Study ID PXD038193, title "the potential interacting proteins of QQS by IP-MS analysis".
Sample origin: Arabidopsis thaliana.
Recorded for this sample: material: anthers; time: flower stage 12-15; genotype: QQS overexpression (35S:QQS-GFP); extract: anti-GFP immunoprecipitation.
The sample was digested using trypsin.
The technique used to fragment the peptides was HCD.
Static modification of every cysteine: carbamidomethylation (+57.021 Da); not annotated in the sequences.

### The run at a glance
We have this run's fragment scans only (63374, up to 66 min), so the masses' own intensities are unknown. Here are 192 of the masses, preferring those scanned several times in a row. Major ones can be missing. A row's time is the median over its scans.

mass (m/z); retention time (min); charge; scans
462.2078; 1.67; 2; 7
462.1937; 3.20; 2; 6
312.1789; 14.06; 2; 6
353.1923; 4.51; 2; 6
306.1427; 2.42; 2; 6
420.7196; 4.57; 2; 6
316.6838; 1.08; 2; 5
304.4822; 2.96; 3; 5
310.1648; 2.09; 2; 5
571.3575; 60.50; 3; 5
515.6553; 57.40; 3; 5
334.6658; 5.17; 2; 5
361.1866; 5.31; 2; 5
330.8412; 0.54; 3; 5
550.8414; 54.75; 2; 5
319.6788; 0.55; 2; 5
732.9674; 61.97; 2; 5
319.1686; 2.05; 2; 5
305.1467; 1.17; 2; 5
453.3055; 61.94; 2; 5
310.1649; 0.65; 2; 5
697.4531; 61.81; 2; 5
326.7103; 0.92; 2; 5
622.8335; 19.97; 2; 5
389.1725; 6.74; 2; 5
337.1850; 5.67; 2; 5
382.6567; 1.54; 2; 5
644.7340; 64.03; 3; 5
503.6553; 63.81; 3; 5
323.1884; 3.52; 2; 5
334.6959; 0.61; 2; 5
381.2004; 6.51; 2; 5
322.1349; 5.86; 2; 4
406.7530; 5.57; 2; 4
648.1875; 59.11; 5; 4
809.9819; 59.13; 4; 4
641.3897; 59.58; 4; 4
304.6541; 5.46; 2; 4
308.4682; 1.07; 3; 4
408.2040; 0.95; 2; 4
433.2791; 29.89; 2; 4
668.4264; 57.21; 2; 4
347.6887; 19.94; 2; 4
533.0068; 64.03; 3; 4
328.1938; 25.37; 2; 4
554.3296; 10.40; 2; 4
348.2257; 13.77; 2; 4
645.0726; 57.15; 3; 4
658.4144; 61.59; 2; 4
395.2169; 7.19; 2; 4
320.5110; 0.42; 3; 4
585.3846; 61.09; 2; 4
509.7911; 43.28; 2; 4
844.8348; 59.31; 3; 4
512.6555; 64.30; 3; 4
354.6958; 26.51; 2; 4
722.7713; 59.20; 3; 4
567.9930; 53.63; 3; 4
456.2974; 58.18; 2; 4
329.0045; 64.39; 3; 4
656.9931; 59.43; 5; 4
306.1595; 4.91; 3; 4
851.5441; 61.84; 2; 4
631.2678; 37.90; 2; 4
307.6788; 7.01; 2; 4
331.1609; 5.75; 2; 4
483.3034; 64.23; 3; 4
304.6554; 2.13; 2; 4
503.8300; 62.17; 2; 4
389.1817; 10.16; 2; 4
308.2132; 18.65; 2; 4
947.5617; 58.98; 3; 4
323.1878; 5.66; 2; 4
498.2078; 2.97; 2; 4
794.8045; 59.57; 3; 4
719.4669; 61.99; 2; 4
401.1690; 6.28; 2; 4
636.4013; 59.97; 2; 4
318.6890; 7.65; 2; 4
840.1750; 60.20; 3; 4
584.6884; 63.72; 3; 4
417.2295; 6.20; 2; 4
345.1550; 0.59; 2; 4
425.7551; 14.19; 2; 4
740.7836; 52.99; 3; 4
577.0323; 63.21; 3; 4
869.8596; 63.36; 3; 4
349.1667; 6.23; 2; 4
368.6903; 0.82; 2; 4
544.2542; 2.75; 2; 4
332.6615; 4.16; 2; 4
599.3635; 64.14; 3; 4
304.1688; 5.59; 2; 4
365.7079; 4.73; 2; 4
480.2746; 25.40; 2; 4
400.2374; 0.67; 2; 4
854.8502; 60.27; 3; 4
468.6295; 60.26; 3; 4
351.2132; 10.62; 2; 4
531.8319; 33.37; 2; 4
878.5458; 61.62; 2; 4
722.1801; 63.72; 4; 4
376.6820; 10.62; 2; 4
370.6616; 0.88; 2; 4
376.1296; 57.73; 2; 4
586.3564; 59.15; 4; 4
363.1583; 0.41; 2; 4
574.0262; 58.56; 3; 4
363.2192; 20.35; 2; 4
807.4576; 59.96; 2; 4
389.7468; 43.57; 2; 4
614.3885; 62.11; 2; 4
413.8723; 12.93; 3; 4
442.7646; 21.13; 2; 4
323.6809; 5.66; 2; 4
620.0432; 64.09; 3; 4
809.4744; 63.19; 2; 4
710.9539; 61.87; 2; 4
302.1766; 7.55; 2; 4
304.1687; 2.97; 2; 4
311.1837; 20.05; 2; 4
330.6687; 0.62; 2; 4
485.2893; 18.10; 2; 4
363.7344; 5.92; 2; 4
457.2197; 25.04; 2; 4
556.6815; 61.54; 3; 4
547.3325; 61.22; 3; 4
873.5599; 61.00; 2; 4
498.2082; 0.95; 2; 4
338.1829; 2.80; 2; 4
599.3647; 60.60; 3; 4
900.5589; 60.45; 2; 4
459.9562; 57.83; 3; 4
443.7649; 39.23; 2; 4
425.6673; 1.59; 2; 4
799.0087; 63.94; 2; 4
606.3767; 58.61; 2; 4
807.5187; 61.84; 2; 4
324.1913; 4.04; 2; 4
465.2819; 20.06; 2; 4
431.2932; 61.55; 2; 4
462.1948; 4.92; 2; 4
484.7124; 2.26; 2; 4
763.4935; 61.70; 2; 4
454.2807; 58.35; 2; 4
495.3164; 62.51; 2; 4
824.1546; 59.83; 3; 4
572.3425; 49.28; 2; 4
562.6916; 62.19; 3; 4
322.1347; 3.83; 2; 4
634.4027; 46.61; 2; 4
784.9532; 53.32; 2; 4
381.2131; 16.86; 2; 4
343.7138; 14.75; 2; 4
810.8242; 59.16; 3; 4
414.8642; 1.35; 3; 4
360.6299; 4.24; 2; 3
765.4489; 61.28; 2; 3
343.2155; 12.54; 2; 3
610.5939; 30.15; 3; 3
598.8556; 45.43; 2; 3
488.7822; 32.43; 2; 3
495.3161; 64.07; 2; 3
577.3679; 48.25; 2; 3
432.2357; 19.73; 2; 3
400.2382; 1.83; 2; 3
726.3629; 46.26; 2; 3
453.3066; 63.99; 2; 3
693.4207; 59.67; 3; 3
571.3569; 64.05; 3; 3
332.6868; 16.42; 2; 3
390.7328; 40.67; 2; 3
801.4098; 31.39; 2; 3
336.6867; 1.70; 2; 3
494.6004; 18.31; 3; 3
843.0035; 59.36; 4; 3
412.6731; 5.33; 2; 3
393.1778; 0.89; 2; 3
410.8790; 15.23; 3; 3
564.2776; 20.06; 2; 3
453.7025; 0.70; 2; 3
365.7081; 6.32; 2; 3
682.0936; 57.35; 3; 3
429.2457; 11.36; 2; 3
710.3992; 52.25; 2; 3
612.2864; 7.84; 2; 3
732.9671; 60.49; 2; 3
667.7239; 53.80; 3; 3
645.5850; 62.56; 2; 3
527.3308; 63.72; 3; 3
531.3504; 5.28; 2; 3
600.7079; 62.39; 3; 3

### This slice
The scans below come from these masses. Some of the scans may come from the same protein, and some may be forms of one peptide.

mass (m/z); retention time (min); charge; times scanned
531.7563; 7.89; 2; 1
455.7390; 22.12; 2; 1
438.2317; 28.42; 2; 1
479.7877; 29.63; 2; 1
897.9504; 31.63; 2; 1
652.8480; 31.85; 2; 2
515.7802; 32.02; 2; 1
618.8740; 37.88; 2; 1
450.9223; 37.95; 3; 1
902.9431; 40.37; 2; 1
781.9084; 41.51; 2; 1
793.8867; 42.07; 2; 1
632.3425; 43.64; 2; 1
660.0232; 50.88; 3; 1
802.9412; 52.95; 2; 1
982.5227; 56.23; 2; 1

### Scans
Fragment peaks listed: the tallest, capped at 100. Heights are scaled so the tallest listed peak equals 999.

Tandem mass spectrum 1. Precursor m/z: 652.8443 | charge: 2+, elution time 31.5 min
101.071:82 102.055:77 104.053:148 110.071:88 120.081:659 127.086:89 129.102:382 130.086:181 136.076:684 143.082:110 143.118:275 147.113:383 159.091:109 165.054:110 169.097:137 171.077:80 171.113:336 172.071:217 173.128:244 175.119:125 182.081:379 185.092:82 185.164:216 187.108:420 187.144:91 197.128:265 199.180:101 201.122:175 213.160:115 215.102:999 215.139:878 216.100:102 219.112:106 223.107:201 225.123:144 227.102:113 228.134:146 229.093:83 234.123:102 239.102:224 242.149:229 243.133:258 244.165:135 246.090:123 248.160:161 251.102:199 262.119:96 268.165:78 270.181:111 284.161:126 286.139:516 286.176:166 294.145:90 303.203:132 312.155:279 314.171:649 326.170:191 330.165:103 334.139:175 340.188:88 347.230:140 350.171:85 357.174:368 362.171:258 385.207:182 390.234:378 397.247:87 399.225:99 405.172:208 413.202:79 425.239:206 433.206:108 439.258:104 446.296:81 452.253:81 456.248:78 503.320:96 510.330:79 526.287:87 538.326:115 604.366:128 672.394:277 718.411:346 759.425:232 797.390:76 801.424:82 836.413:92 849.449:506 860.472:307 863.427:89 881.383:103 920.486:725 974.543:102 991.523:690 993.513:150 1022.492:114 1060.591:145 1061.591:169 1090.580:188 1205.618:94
Best candidate: VDVAAMNTISGVK
Confidence: high
From: Phosphatidylinositol 4-kinase alpha 1 (PI4KA1, Q9SXA1)
Assigned peaks:
* 104.053 = Imm-M
* 129.102 = y1-H2O
* 130.086 = y1-NH3
* 147.113 = y1
* 187.108 = a2
* 215.102 = b2
* 242.149 = int VAA
* 286.139 = int DVA
* 286.176 = a3
* 303.203 = y3
* 314.171 = b3
* 357.174 = int DVAA
* 385.207 = b4
* 390.234 = y4
* 456.248 = b5
* 503.320 = y5
* 604.366 = y6
* 718.411 = y7
* 849.449 = y8
* 920.486 = y9
* 991.523 = y10
* 1205.618 = y12

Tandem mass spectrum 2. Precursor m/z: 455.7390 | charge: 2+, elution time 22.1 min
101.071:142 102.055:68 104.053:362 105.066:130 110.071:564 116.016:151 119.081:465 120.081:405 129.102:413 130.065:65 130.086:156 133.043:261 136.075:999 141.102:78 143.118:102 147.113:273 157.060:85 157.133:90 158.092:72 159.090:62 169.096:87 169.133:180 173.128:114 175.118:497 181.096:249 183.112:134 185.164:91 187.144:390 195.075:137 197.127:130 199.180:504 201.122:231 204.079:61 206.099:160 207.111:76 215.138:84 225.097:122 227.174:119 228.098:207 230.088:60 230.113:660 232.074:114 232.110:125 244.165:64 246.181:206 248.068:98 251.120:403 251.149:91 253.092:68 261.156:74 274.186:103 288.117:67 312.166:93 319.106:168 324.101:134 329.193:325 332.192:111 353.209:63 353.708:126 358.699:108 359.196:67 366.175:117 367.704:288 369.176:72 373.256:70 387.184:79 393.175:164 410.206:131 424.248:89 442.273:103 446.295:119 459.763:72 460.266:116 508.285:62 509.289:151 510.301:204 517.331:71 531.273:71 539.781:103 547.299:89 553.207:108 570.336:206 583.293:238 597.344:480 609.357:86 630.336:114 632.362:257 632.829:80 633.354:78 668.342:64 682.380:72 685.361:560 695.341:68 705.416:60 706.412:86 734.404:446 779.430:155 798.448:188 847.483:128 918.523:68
Best candidate: MFADTVVK
Confidence: high
From: Abscisic acid receptor PYR1 (PYR1, O49686)
Assigned peaks:
* 104.053 = Imm-M
* 120.081 = Imm-F
* 129.102 = y1-H2O
* 130.086 = y1-NH3
* 147.113 = y1
* 215.138 = y4-NH3++
* 246.181 = y2
* 251.120 = a2
* 446.295 = y4
* 632.362 = y6
* 779.430 = y7
Another precursor seems to contribute: TQYCVSCAIHSHVVR/4 at m/z 454.97, with y1 175.118, b2 230.113, y2 274.186, y3 373.256, b3 393.175, b4 553.207, y5 597.344, y6 734.404, y7 847.483, y8 918.523

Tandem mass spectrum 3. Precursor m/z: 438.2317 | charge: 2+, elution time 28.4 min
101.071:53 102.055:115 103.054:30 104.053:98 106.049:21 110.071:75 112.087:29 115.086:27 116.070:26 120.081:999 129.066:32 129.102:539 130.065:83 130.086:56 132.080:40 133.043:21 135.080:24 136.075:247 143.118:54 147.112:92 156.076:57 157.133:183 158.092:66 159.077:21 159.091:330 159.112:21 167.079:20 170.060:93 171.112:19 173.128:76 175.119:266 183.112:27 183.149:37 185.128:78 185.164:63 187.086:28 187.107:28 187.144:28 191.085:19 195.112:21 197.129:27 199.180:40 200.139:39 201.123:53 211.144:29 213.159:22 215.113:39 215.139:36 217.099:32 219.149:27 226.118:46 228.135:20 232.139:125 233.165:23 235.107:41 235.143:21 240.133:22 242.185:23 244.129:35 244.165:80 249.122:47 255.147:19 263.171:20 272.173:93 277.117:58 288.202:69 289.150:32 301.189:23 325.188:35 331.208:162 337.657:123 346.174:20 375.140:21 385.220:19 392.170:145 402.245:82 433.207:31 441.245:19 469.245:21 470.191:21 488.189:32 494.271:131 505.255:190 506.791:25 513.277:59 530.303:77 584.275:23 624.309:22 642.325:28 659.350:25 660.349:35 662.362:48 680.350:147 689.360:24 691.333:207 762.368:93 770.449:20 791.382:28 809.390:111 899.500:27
Best candidate: LAWICGR
Confidence: high
From: Phosphatidylinositol 4-kinase alpha 1 (PI4KA1, Q9SXA1)
Assigned peaks:
* 112.087 = Imm-R-NH3
* 133.043 = Imm-C(cam)
* 157.133 = a2
* 158.092 = y1-NH3
* 159.091 = Imm-W
* 175.119 = y1
* 185.128 = b2
* 215.113 = y2-NH3
* 232.139 = y2
* 337.657 = y5-NH3++
* 346.174 = y5++
* 375.140 = y3-NH3
* 392.170 = y3
* 505.255 = y4
* 691.333 = y5
* 762.368 = y6
Another precursor seems to contribute: FDDKEWYVGR/3 at m/z 438.88, with y3 331.208, y4 494.271, y5 680.350, y6 809.390

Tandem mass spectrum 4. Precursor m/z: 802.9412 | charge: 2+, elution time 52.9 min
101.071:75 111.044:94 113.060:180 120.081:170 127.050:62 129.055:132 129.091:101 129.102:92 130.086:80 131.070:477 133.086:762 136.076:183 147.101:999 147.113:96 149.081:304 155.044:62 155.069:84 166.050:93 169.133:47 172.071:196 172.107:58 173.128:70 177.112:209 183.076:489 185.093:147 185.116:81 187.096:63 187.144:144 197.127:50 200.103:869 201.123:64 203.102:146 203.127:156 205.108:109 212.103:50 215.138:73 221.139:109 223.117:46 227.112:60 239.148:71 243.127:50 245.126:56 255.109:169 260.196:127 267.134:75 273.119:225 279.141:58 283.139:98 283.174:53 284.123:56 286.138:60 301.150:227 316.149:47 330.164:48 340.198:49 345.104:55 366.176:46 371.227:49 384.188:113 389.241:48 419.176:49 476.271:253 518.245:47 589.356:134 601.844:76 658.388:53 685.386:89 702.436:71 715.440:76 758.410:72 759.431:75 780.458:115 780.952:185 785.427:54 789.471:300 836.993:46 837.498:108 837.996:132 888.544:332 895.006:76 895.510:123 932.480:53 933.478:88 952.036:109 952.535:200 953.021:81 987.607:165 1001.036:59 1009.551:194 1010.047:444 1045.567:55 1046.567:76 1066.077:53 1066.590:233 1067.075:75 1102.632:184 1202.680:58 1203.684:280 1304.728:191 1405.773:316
Best candidate: AQTTTDVVSLLSEIK
Confidence: very high
From: Phosphatidylinositol 4-kinase alpha 1 (PI4KA1, Q9SXA1)
Assigned peaks:
* 101.071 = Imm-Q
* 129.102 = y1-H2O
* 130.086 = y1-NH3
* 147.113 = y1
* 172.107 = a2
* 183.076 = b2-NH3
* 200.103 = b2
* 260.196 = y2
* 283.139 = b3-H2O
* 284.123 = b3-NH3
* 301.150 = b3
* 316.149 = int TDV
* 330.164 = int LSE
* 371.227 = y3-H2O
* 384.188 = b4-H2O
* 389.241 = y3
* 419.176 = int TTTD
* 476.271 = y4
* 589.356 = y5
* 702.436 = y6
* 758.410 = y14-H2O++
* 789.471 = y7
* 888.544 = y8
* 987.607 = y9
* 1102.632 = y10
* 1203.684 = y11
* 1304.728 = y12
* 1405.773 = y13

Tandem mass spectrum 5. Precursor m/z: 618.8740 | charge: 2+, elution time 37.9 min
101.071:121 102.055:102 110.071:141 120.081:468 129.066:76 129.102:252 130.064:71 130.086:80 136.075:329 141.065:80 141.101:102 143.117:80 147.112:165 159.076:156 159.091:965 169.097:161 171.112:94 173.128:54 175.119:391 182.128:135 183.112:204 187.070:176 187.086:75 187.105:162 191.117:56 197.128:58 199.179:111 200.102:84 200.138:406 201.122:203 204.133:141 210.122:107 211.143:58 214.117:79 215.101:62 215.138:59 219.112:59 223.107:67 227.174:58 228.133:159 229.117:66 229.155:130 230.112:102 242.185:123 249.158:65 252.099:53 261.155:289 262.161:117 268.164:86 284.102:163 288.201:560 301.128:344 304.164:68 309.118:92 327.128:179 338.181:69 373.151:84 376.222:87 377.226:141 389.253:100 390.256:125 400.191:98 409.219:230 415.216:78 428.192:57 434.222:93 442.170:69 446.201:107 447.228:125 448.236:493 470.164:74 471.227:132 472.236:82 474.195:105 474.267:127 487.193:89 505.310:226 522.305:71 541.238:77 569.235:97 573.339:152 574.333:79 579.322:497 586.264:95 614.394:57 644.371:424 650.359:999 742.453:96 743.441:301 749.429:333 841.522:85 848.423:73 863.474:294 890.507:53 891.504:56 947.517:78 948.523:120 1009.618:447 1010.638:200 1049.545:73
Best candidate: QVPAVQLNVIR
Confidence: very high
From: Phosphatidylinositol 4-kinase alpha 1 (PI4KA1, Q9SXA1)
Assigned peaks:
* 101.071 = a1
* 175.119 = y1
* 200.138 = a2
* 210.122 = b2-H2O
* 228.133 = b2
* 288.201 = y2
* 505.310 = y9++
* 614.394 = y5
* 742.453 = y6
* 841.522 = y7
* 1009.618 = y9
Another precursor seems to contribute: EGTGFVAVADLR/2 at m/z 617.82, with b2 187.070, y4 474.267, y6 644.371, y7 743.441, y8 890.507

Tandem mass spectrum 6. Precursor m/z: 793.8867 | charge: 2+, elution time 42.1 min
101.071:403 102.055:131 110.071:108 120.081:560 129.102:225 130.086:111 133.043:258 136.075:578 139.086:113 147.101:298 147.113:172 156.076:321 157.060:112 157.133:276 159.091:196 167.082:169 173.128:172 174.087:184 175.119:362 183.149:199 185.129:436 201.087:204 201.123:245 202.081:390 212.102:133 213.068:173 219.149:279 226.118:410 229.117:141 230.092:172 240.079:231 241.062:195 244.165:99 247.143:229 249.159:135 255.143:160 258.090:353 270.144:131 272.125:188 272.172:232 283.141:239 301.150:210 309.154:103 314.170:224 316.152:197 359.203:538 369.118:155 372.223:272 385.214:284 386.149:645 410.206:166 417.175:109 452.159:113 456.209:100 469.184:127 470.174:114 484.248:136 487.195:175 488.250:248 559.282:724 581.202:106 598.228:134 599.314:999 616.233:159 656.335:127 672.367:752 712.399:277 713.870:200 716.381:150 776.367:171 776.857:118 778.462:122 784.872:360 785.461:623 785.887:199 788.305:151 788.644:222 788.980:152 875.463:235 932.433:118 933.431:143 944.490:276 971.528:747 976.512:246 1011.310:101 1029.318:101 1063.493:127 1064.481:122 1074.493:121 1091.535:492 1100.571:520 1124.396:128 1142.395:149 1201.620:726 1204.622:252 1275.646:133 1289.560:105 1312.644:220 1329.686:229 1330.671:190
Best candidate: CPQTEWLLAESPR
Confidence: very high
From: Phosphatidylinositol 4-kinase alpha 1 (PI4KA1, Q9SXA1)
Assigned peaks:
* 101.071 = Imm-Q
* 102.055 = Imm-E
* 133.043 = a1
* 159.091 = Imm-W
* 175.119 = y1
* 230.092 = a2
* 240.079 = b2-H2O
* 255.143 = y2-NH3
* 258.090 = b2
* 272.172 = y2
* 314.170 = int LAE
* 359.203 = y3
* 369.118 = b3-NH3
* 386.149 = b3
* 417.175 = int TEW
* 456.209 = int PQTE
* 469.184 = b4-H2O
* 470.174 = b4-NH3
* 487.195 = b4
* 488.250 = y4
* 559.282 = y5
* 598.228 = b5-H2O
* 616.233 = b5
* 656.335 = y11-H2O++
* 672.367 = y6
* 713.870 = y12++
* 784.872 = precursor-H2O++
* 971.528 = y8
* 1100.571 = y9
* 1201.620 = y10
* 1312.644 = y11-NH3
* 1329.686 = y11

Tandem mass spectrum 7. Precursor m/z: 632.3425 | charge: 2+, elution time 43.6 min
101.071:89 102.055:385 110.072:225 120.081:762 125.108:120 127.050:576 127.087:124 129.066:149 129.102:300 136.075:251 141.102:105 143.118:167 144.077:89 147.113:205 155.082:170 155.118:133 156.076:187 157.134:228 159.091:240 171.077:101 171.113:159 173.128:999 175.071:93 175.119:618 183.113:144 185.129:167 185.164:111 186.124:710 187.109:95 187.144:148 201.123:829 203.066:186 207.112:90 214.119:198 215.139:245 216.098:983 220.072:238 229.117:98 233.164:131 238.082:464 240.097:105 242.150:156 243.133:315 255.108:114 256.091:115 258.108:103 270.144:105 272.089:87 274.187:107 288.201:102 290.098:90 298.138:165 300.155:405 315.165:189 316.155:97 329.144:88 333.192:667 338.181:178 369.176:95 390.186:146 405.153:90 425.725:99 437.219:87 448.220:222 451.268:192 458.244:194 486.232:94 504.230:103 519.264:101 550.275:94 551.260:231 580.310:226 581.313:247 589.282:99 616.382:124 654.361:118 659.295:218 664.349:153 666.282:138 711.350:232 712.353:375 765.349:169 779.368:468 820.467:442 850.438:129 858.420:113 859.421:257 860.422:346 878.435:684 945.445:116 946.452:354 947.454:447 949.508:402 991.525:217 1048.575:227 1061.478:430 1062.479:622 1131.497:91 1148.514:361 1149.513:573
Best candidate: TNVEGFSQLLR
Confidence: high
From: Phosphatidylinositol 4-kinase alpha 1 (PI4KA1, Q9SXA1)
Assigned peaks:
* 101.071 = Imm-Q
* 102.055 = Imm-E
* 120.081 = Imm-F
* 175.119 = y1
* 216.098 = b2
* 288.201 = y2
* 298.138 = b3-NH3
* 315.165 = b3
* 616.382 = y5
* 820.467 = y7
* 949.508 = y8
* 1048.575 = y9
Another precursor seems to contribute: LSDSFMELYR/2 at m/z 630.80, with b2 201.123, y2 338.181, y3 451.268, y4 580.310, y5 711.350, y6 858.420, y7 945.445

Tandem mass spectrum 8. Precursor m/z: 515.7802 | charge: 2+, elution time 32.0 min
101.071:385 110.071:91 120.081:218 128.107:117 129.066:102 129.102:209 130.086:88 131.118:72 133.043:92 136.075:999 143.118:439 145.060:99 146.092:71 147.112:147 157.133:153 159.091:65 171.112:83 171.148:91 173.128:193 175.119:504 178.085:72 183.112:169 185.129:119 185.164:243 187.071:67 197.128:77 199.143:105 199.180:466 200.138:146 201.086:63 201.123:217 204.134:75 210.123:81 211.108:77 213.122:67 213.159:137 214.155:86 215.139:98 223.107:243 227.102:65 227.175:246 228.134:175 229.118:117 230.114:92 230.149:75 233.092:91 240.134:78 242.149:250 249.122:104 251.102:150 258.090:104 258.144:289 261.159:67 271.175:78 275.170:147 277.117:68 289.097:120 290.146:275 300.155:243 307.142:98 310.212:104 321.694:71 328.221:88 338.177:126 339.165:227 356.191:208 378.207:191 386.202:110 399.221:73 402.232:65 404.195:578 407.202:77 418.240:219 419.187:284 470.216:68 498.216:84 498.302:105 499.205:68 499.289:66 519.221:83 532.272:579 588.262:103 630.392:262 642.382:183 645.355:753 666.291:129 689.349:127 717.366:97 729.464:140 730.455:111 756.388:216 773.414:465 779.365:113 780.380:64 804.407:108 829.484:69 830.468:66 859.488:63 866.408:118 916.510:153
Best candidate: SGLQLLEDR
Confidence: very high
From: Phosphatidylinositol 4-kinase alpha 1 (PI4KA1, Q9SXA1)
Assigned peaks:
* 101.071 = Imm-Q
* 145.060 = b2
* 175.119 = y1
* 230.149 = a3
* 240.134 = b3-H2O
* 258.144 = b3
* 290.146 = y2
* 378.207 = y6-H2O++
* 386.202 = b4
* 419.187 = y3
* 499.289 = b5
* 532.272 = y4
* 645.355 = y5
* 756.388 = y6-NH3
* 773.414 = y6
Another precursor seems to contribute: YSLFDPCK/2 at m/z 515.24, with y1 147.112, b2 251.102, y2 307.142, y3 404.195, y4 519.221, y5 666.291, y7 866.408

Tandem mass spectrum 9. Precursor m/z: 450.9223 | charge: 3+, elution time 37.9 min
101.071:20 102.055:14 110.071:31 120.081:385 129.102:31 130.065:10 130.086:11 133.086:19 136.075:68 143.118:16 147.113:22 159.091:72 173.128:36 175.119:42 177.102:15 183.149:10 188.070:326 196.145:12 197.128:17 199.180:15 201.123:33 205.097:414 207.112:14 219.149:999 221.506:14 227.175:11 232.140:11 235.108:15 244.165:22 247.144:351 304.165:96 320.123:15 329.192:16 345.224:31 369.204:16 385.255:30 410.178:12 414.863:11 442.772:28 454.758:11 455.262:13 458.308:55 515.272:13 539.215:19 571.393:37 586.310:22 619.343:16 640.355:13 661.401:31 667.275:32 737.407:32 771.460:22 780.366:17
Best candidate: HNSAEQLLLLGR
Confidence: high
From: Phosphatidylinositol 4-kinase alpha 1 (PI4KA1, Q9SXA1)
Assigned peaks:
* 101.071 = Imm-Q
* 102.055 = Imm-E
* 110.071 = Imm-H
* 175.119 = y1
* 232.140 = y2
* 345.224 = y3
* 410.178 = b4
* 458.308 = y4
* 539.215 = b5
* 571.393 = y5
* 667.275 = b6
* 780.366 = b7

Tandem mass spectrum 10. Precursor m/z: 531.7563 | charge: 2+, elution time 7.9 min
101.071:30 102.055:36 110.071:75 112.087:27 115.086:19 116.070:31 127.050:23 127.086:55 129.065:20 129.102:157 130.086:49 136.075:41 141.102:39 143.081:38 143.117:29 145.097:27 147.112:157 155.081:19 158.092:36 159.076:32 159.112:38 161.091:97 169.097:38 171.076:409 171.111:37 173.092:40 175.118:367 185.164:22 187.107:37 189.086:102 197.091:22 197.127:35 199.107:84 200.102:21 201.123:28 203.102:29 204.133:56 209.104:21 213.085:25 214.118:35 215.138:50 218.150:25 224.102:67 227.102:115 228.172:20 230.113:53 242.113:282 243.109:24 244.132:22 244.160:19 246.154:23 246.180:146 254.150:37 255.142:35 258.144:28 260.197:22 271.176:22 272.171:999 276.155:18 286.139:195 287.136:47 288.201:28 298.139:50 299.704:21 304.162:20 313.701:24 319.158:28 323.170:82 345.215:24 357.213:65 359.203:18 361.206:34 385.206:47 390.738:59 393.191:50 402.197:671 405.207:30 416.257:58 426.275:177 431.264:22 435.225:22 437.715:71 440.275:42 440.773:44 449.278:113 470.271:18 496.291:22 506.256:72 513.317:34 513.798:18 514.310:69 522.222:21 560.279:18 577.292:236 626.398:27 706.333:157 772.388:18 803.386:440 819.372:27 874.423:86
Best candidate: TSAPEATTER
Confidence: very high
From: Phosphatidylinositol 4-kinase alpha 1 (PI4KA1, Q9SXA1)
Assigned peaks:
* 102.055 = Imm-E
* 112.087 = Imm-R-NH3
* 141.102 = int AP-CO
* 145.097 = int AT-CO
* 155.081 = int AT-H2O
* 158.092 = y1-NH3
* 159.076 = int SA
* 161.091 = a2
* 169.097 = int AP
* 171.076 = b2-H2O
* 173.092 = int AT
* 175.118 = y1
* 189.086 = b2
* 199.107 = int PE-CO
* 203.102 = int TT
* 227.102 = int PE
* 242.113 = b3-H2O
* 287.136 = y2-NH3
* 298.139 = int APE
* 304.162 = y2
* 393.191 = y7-H2O++
* 402.197 = y7++
* 405.207 = y3
* 437.715 = y8++
* 506.256 = y4
* 577.292 = y5
* 706.333 = y6
* 803.386 = y7
* 874.423 = y8

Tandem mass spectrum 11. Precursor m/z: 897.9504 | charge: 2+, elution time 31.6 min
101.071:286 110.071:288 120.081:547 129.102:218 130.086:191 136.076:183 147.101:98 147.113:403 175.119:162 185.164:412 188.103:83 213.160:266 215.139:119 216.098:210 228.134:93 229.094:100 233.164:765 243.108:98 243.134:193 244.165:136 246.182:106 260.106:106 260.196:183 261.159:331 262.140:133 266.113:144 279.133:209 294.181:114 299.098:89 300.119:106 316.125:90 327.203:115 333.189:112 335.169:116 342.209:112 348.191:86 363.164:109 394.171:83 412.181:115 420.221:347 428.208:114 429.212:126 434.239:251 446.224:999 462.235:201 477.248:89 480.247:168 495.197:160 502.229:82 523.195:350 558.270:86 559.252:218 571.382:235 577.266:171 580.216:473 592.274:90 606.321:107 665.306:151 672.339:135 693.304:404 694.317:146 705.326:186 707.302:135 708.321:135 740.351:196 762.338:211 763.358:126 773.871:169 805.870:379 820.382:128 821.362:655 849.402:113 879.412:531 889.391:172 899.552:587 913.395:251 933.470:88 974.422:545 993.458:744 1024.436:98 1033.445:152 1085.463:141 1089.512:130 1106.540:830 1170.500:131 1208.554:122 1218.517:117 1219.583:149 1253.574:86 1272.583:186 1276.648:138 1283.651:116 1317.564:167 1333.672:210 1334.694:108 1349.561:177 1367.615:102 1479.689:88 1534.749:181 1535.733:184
Best candidate: FISNGGILNGESSVSASR
Confidence: very high
From: Phosphatidylinositol 4-kinase alpha 1 (PI4KA1, Q9SXA1)
Assigned peaks:
* 120.081 = Imm-F
* 175.119 = y1
* 228.134 = int GGI
* 229.094 = int NGG
* 233.164 = a2
* 261.159 = b2
* 316.125 = int SNGG
* 333.189 = y3
* 348.191 = b3
* 420.221 = y4
* 434.239 = a4
* 462.235 = b4
* 502.229 = b5-NH3
* 558.270 = b6-H2O
* 559.252 = b6-NH3
* 606.321 = y6
* 672.339 = b7-NH3
* 879.412 = y9
* 993.458 = y10
* 1089.512 = y11-NH3
* 1106.540 = y11
* 1276.648 = y13
* 1333.672 = y14
* 1534.749 = y16

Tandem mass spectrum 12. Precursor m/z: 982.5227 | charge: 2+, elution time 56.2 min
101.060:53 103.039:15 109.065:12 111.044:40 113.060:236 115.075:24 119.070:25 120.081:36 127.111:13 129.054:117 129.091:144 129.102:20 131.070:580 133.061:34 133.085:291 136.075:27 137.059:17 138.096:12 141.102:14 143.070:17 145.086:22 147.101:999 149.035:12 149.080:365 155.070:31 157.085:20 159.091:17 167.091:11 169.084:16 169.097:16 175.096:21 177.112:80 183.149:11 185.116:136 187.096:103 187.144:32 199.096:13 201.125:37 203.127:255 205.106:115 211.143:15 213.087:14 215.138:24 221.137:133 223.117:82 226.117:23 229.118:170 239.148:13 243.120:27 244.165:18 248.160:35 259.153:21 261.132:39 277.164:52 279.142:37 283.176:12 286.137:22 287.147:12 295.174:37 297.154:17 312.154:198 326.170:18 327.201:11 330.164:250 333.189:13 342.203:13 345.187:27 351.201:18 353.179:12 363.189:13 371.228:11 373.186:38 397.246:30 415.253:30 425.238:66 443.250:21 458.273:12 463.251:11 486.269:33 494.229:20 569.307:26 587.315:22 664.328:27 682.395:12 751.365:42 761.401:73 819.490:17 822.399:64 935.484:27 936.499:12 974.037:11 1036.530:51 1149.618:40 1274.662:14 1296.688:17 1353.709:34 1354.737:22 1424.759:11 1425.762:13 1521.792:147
Best candidate: VETLPAGFLTIASGLMDTK
Confidence: very high
From: Phosphatidylinositol 4-kinase alpha 1 (PI4KA1, Q9SXA1)
Assigned peaks:
* 120.081 = Imm-F
* 129.102 = y1-H2O
* 201.125 = a2
* 226.117 = int PAG
* 229.118 = b2
* 248.160 = y2
* 312.154 = b3-H2O
* 330.164 = b3
* 363.189 = y3
* 373.186 = int PAGF
* 415.253 = a4
* 425.238 = b4-H2O
* 443.250 = b4
* 486.269 = int PAGFL
* 494.229 = y4
* 587.315 = int PAGFLT
* 664.328 = y6
* 751.365 = y7
* 761.401 = y15++
* 822.399 = y8
* 935.484 = y9
* 1036.530 = y10
* 1149.618 = y11
* 1296.688 = y12
* 1353.709 = y13
* 1424.759 = y14
* 1425.762 = y14 M+1
* 1521.792 = y15

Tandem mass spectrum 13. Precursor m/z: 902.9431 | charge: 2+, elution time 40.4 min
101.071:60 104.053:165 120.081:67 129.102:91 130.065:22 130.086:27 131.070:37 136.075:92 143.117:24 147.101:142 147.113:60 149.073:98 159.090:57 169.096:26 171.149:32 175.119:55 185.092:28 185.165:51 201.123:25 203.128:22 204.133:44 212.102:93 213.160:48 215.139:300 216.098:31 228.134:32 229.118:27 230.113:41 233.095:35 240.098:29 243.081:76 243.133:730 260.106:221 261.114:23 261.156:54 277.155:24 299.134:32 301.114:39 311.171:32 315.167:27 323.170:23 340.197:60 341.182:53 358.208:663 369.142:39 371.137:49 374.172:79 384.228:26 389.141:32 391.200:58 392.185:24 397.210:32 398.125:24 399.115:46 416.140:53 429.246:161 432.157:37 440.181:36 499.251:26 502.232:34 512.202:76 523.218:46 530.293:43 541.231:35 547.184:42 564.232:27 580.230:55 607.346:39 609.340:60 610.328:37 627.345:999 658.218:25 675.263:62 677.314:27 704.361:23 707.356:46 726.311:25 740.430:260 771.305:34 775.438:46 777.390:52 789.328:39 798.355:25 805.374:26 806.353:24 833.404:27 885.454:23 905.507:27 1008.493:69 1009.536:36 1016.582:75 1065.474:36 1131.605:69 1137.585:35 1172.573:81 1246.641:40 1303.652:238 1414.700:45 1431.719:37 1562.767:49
Best candidate: IEMQGDDLYLPTAPNK
Confidence: very high
From: Phosphatidylinositol 4-kinase alpha 1 (PI4KA1, Q9SXA1)
Assigned peaks:
* 101.071 = Imm-Q
* 104.053 = Imm-M
* 129.102 = y1-H2O
* 130.086 = y1-NH3
* 136.075 = Imm-Y
* 147.113 = y1
* 169.096 = int AP
* 201.123 = int DL-CO
* 212.102 = int PN
* 215.139 = a2
* 229.118 = int DL
* 243.133 = b2
* 260.106 = int MQ
* 261.156 = y2
* 277.155 = int LY
* 301.114 = int QGD
* 340.197 = y3-H2O
* 341.182 = y3-NH3
* 358.208 = y3
* 374.172 = b3
* 416.140 = int QGDD
* 429.246 = y4
* 432.157 = int MQGD
* 502.232 = b4
* 530.293 = y5
* 609.340 = y6-H2O
* 610.328 = y6-NH3
* 627.345 = y6
* 707.356 = y13-H2O++
* 740.430 = y7
* 771.305 = b7-H2O
* 1016.582 = y9
* 1131.605 = y10
* 1246.641 = y11
* 1303.652 = y12
* 1414.700 = y13-NH3
* 1431.719 = y13
* 1562.767 = y14

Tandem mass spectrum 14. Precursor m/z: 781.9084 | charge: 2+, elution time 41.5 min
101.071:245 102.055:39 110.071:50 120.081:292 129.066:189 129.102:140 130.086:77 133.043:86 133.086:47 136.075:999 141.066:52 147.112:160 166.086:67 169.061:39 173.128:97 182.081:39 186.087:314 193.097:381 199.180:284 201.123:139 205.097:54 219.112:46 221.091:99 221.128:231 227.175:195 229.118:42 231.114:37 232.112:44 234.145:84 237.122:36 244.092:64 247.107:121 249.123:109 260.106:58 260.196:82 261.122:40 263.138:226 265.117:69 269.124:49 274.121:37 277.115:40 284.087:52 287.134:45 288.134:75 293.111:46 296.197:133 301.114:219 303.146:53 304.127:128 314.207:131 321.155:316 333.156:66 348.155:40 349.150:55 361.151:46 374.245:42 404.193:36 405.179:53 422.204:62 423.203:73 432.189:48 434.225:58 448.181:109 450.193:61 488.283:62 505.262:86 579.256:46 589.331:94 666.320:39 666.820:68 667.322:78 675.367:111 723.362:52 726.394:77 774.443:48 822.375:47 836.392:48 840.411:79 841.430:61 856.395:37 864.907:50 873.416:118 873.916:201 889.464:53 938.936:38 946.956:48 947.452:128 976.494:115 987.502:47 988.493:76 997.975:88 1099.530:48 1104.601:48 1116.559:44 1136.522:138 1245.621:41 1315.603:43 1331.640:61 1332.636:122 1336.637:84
Best candidate: LLSLCSDVGLAAESK
Confidence: very high
From: Phosphatidylinositol 4-kinase alpha 1 (PI4KA1, Q9SXA1)
Assigned peaks:
* 102.055 = Imm-E
* 129.102 = y1-H2O
* 130.086 = y1-NH3
* 133.043 = Imm-C(cam)
* 147.112 = y1
* 199.180 = a2
* 227.175 = b2
* 234.145 = y2
* 296.197 = b3-H2O
* 314.207 = b3
* 434.225 = y4
* 505.262 = y5
* 675.367 = y7
* 774.443 = y8
* 889.464 = y9
* 976.494 = y10
* 1136.522 = y11
* 1336.637 = y13
Another precursor seems to contribute: GAGYTFGQDISEQFNHTNNLK/3 at m/z 781.03, with b2 129.066, b3 186.087, y2 260.196, b4 349.150, y4 488.283, y5 589.331, y6 726.394, y8 987.502, y11 1331.640

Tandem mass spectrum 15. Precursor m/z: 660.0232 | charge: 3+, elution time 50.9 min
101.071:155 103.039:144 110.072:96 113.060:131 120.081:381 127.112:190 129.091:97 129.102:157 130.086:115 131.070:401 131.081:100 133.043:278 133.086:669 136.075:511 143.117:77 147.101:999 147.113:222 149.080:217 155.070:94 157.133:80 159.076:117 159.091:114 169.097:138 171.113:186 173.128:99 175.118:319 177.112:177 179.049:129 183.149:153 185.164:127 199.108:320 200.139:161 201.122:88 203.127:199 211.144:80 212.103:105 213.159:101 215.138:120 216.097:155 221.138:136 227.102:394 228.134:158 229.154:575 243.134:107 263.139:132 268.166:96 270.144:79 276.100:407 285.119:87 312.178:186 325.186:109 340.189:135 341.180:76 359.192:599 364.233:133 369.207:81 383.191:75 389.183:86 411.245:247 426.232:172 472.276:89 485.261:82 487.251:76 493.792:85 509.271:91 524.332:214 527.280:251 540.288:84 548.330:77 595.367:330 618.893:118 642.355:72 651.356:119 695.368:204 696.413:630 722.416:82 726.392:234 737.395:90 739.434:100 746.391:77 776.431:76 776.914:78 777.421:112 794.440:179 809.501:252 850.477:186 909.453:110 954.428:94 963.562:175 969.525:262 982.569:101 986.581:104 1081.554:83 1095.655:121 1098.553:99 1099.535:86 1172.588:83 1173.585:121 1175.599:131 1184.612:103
Best candidate: TPNLTPAVSQCLTAIVHR
Confidence: very high
From: Phosphatidylinositol 4-kinase alpha 1 (PI4KA1, Q9SXA1)
Assigned peaks:
* 101.071 = Imm-Q
* 110.072 = Imm-H
* 133.043 = Imm-C(cam)
* 171.113 = a2
* 175.118 = y1
* 199.108 = b2
* 268.166 = int PAV
* 270.144 = int TPA
* 312.178 = y2
* 325.186 = int PNL
* 411.245 = y3
* 426.232 = b4
* 485.261 = y8++
* 509.271 = b5-H2O
* 524.332 = y4
* 527.280 = b5
* 540.288 = y9-H2O++
* 595.367 = y5
* 642.355 = y11++
* 695.368 = b7
* 696.413 = y6
* 726.392 = y13++
* 776.431 = b8-H2O
* 776.914 = y14++
* 777.421 = b8-NH3
* 794.440 = b8
* 809.501 = y7
* 969.525 = y8
* 1184.612 = y10

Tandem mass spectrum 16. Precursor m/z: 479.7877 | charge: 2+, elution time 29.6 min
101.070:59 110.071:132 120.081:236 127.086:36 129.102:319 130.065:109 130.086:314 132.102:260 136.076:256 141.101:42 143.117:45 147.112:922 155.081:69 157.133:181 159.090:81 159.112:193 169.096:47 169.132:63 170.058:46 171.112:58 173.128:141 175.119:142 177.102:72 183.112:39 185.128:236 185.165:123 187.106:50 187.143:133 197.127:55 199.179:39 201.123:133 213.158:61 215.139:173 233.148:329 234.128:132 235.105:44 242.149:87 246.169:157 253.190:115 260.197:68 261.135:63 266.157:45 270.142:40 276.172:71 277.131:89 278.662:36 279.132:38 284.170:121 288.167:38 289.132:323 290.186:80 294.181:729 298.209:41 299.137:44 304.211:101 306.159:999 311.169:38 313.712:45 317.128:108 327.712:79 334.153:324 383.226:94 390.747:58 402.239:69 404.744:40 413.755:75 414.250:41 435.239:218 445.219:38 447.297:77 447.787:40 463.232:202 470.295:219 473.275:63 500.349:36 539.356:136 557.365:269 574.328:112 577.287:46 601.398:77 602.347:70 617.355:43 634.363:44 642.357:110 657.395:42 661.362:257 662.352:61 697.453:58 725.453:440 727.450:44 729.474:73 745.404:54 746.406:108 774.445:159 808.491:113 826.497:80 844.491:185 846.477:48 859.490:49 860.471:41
Best candidate: LALSTALGGR
Confidence: high
From: Phosphatidylinositol 4-kinase alpha 1 (PI4KA1, Q9SXA1)
Assigned peaks:
* 157.133 = a2
* 175.119 = y1
* 185.128 = b2
* 278.662 = y6-H2O++
* 298.209 = b3
* 402.239 = y4
* 473.275 = y5
* 574.328 = y6
* 661.362 = y7
* 774.445 = y8

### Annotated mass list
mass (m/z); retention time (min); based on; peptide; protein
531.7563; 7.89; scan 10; TSAPEATTER; PI4KA1
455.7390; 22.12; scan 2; MFADTVVK; PYR1
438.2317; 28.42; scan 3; LAWICGR; PI4KA1
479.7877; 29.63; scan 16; LALSTALGGR; PI4KA1
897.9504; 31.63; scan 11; FISNGGILNGESSVSASR; PI4KA1
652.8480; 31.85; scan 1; VDVAAMNTISGVK; PI4KA1
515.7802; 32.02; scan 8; SGLQLLEDR; PI4KA1
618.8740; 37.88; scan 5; QVPAVQLNVIR; PI4KA1
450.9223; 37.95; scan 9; HNSAEQLLLLGR; PI4KA1
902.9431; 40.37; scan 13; IEMQGDDLYLPTAPNK; PI4KA1
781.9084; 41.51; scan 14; LLSLCSDVGLAAESK; PI4KA1
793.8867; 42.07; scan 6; CPQTEWLLAESPR; PI4KA1
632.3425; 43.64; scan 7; TNVEGFSQLLR; PI4KA1
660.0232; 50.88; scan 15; TPNLTPAVSQCLTAIVHR; PI4KA1
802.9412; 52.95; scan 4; AQTTTDVVSLLSEIK; PI4KA1
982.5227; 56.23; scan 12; VETLPAGFLTIASGLMDTK; PI4KA1

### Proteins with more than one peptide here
- Scans 1, 3, 4, 5, 6, 7, 8, 9, 10, 11, 12, 13, 14, 15 and 16: 15 peptides of Phosphatidylinositol 4-kinase alpha 1 (PI4KA1, Q9SXA1). These scans cover residues 22-41, 502-512, 594-622, 631-645, 788-810, 825-842, 854-871, 1006-1020, 1176-1186, 1294-1305, 1351-1359 and 1712-1727 of its 2028 residues.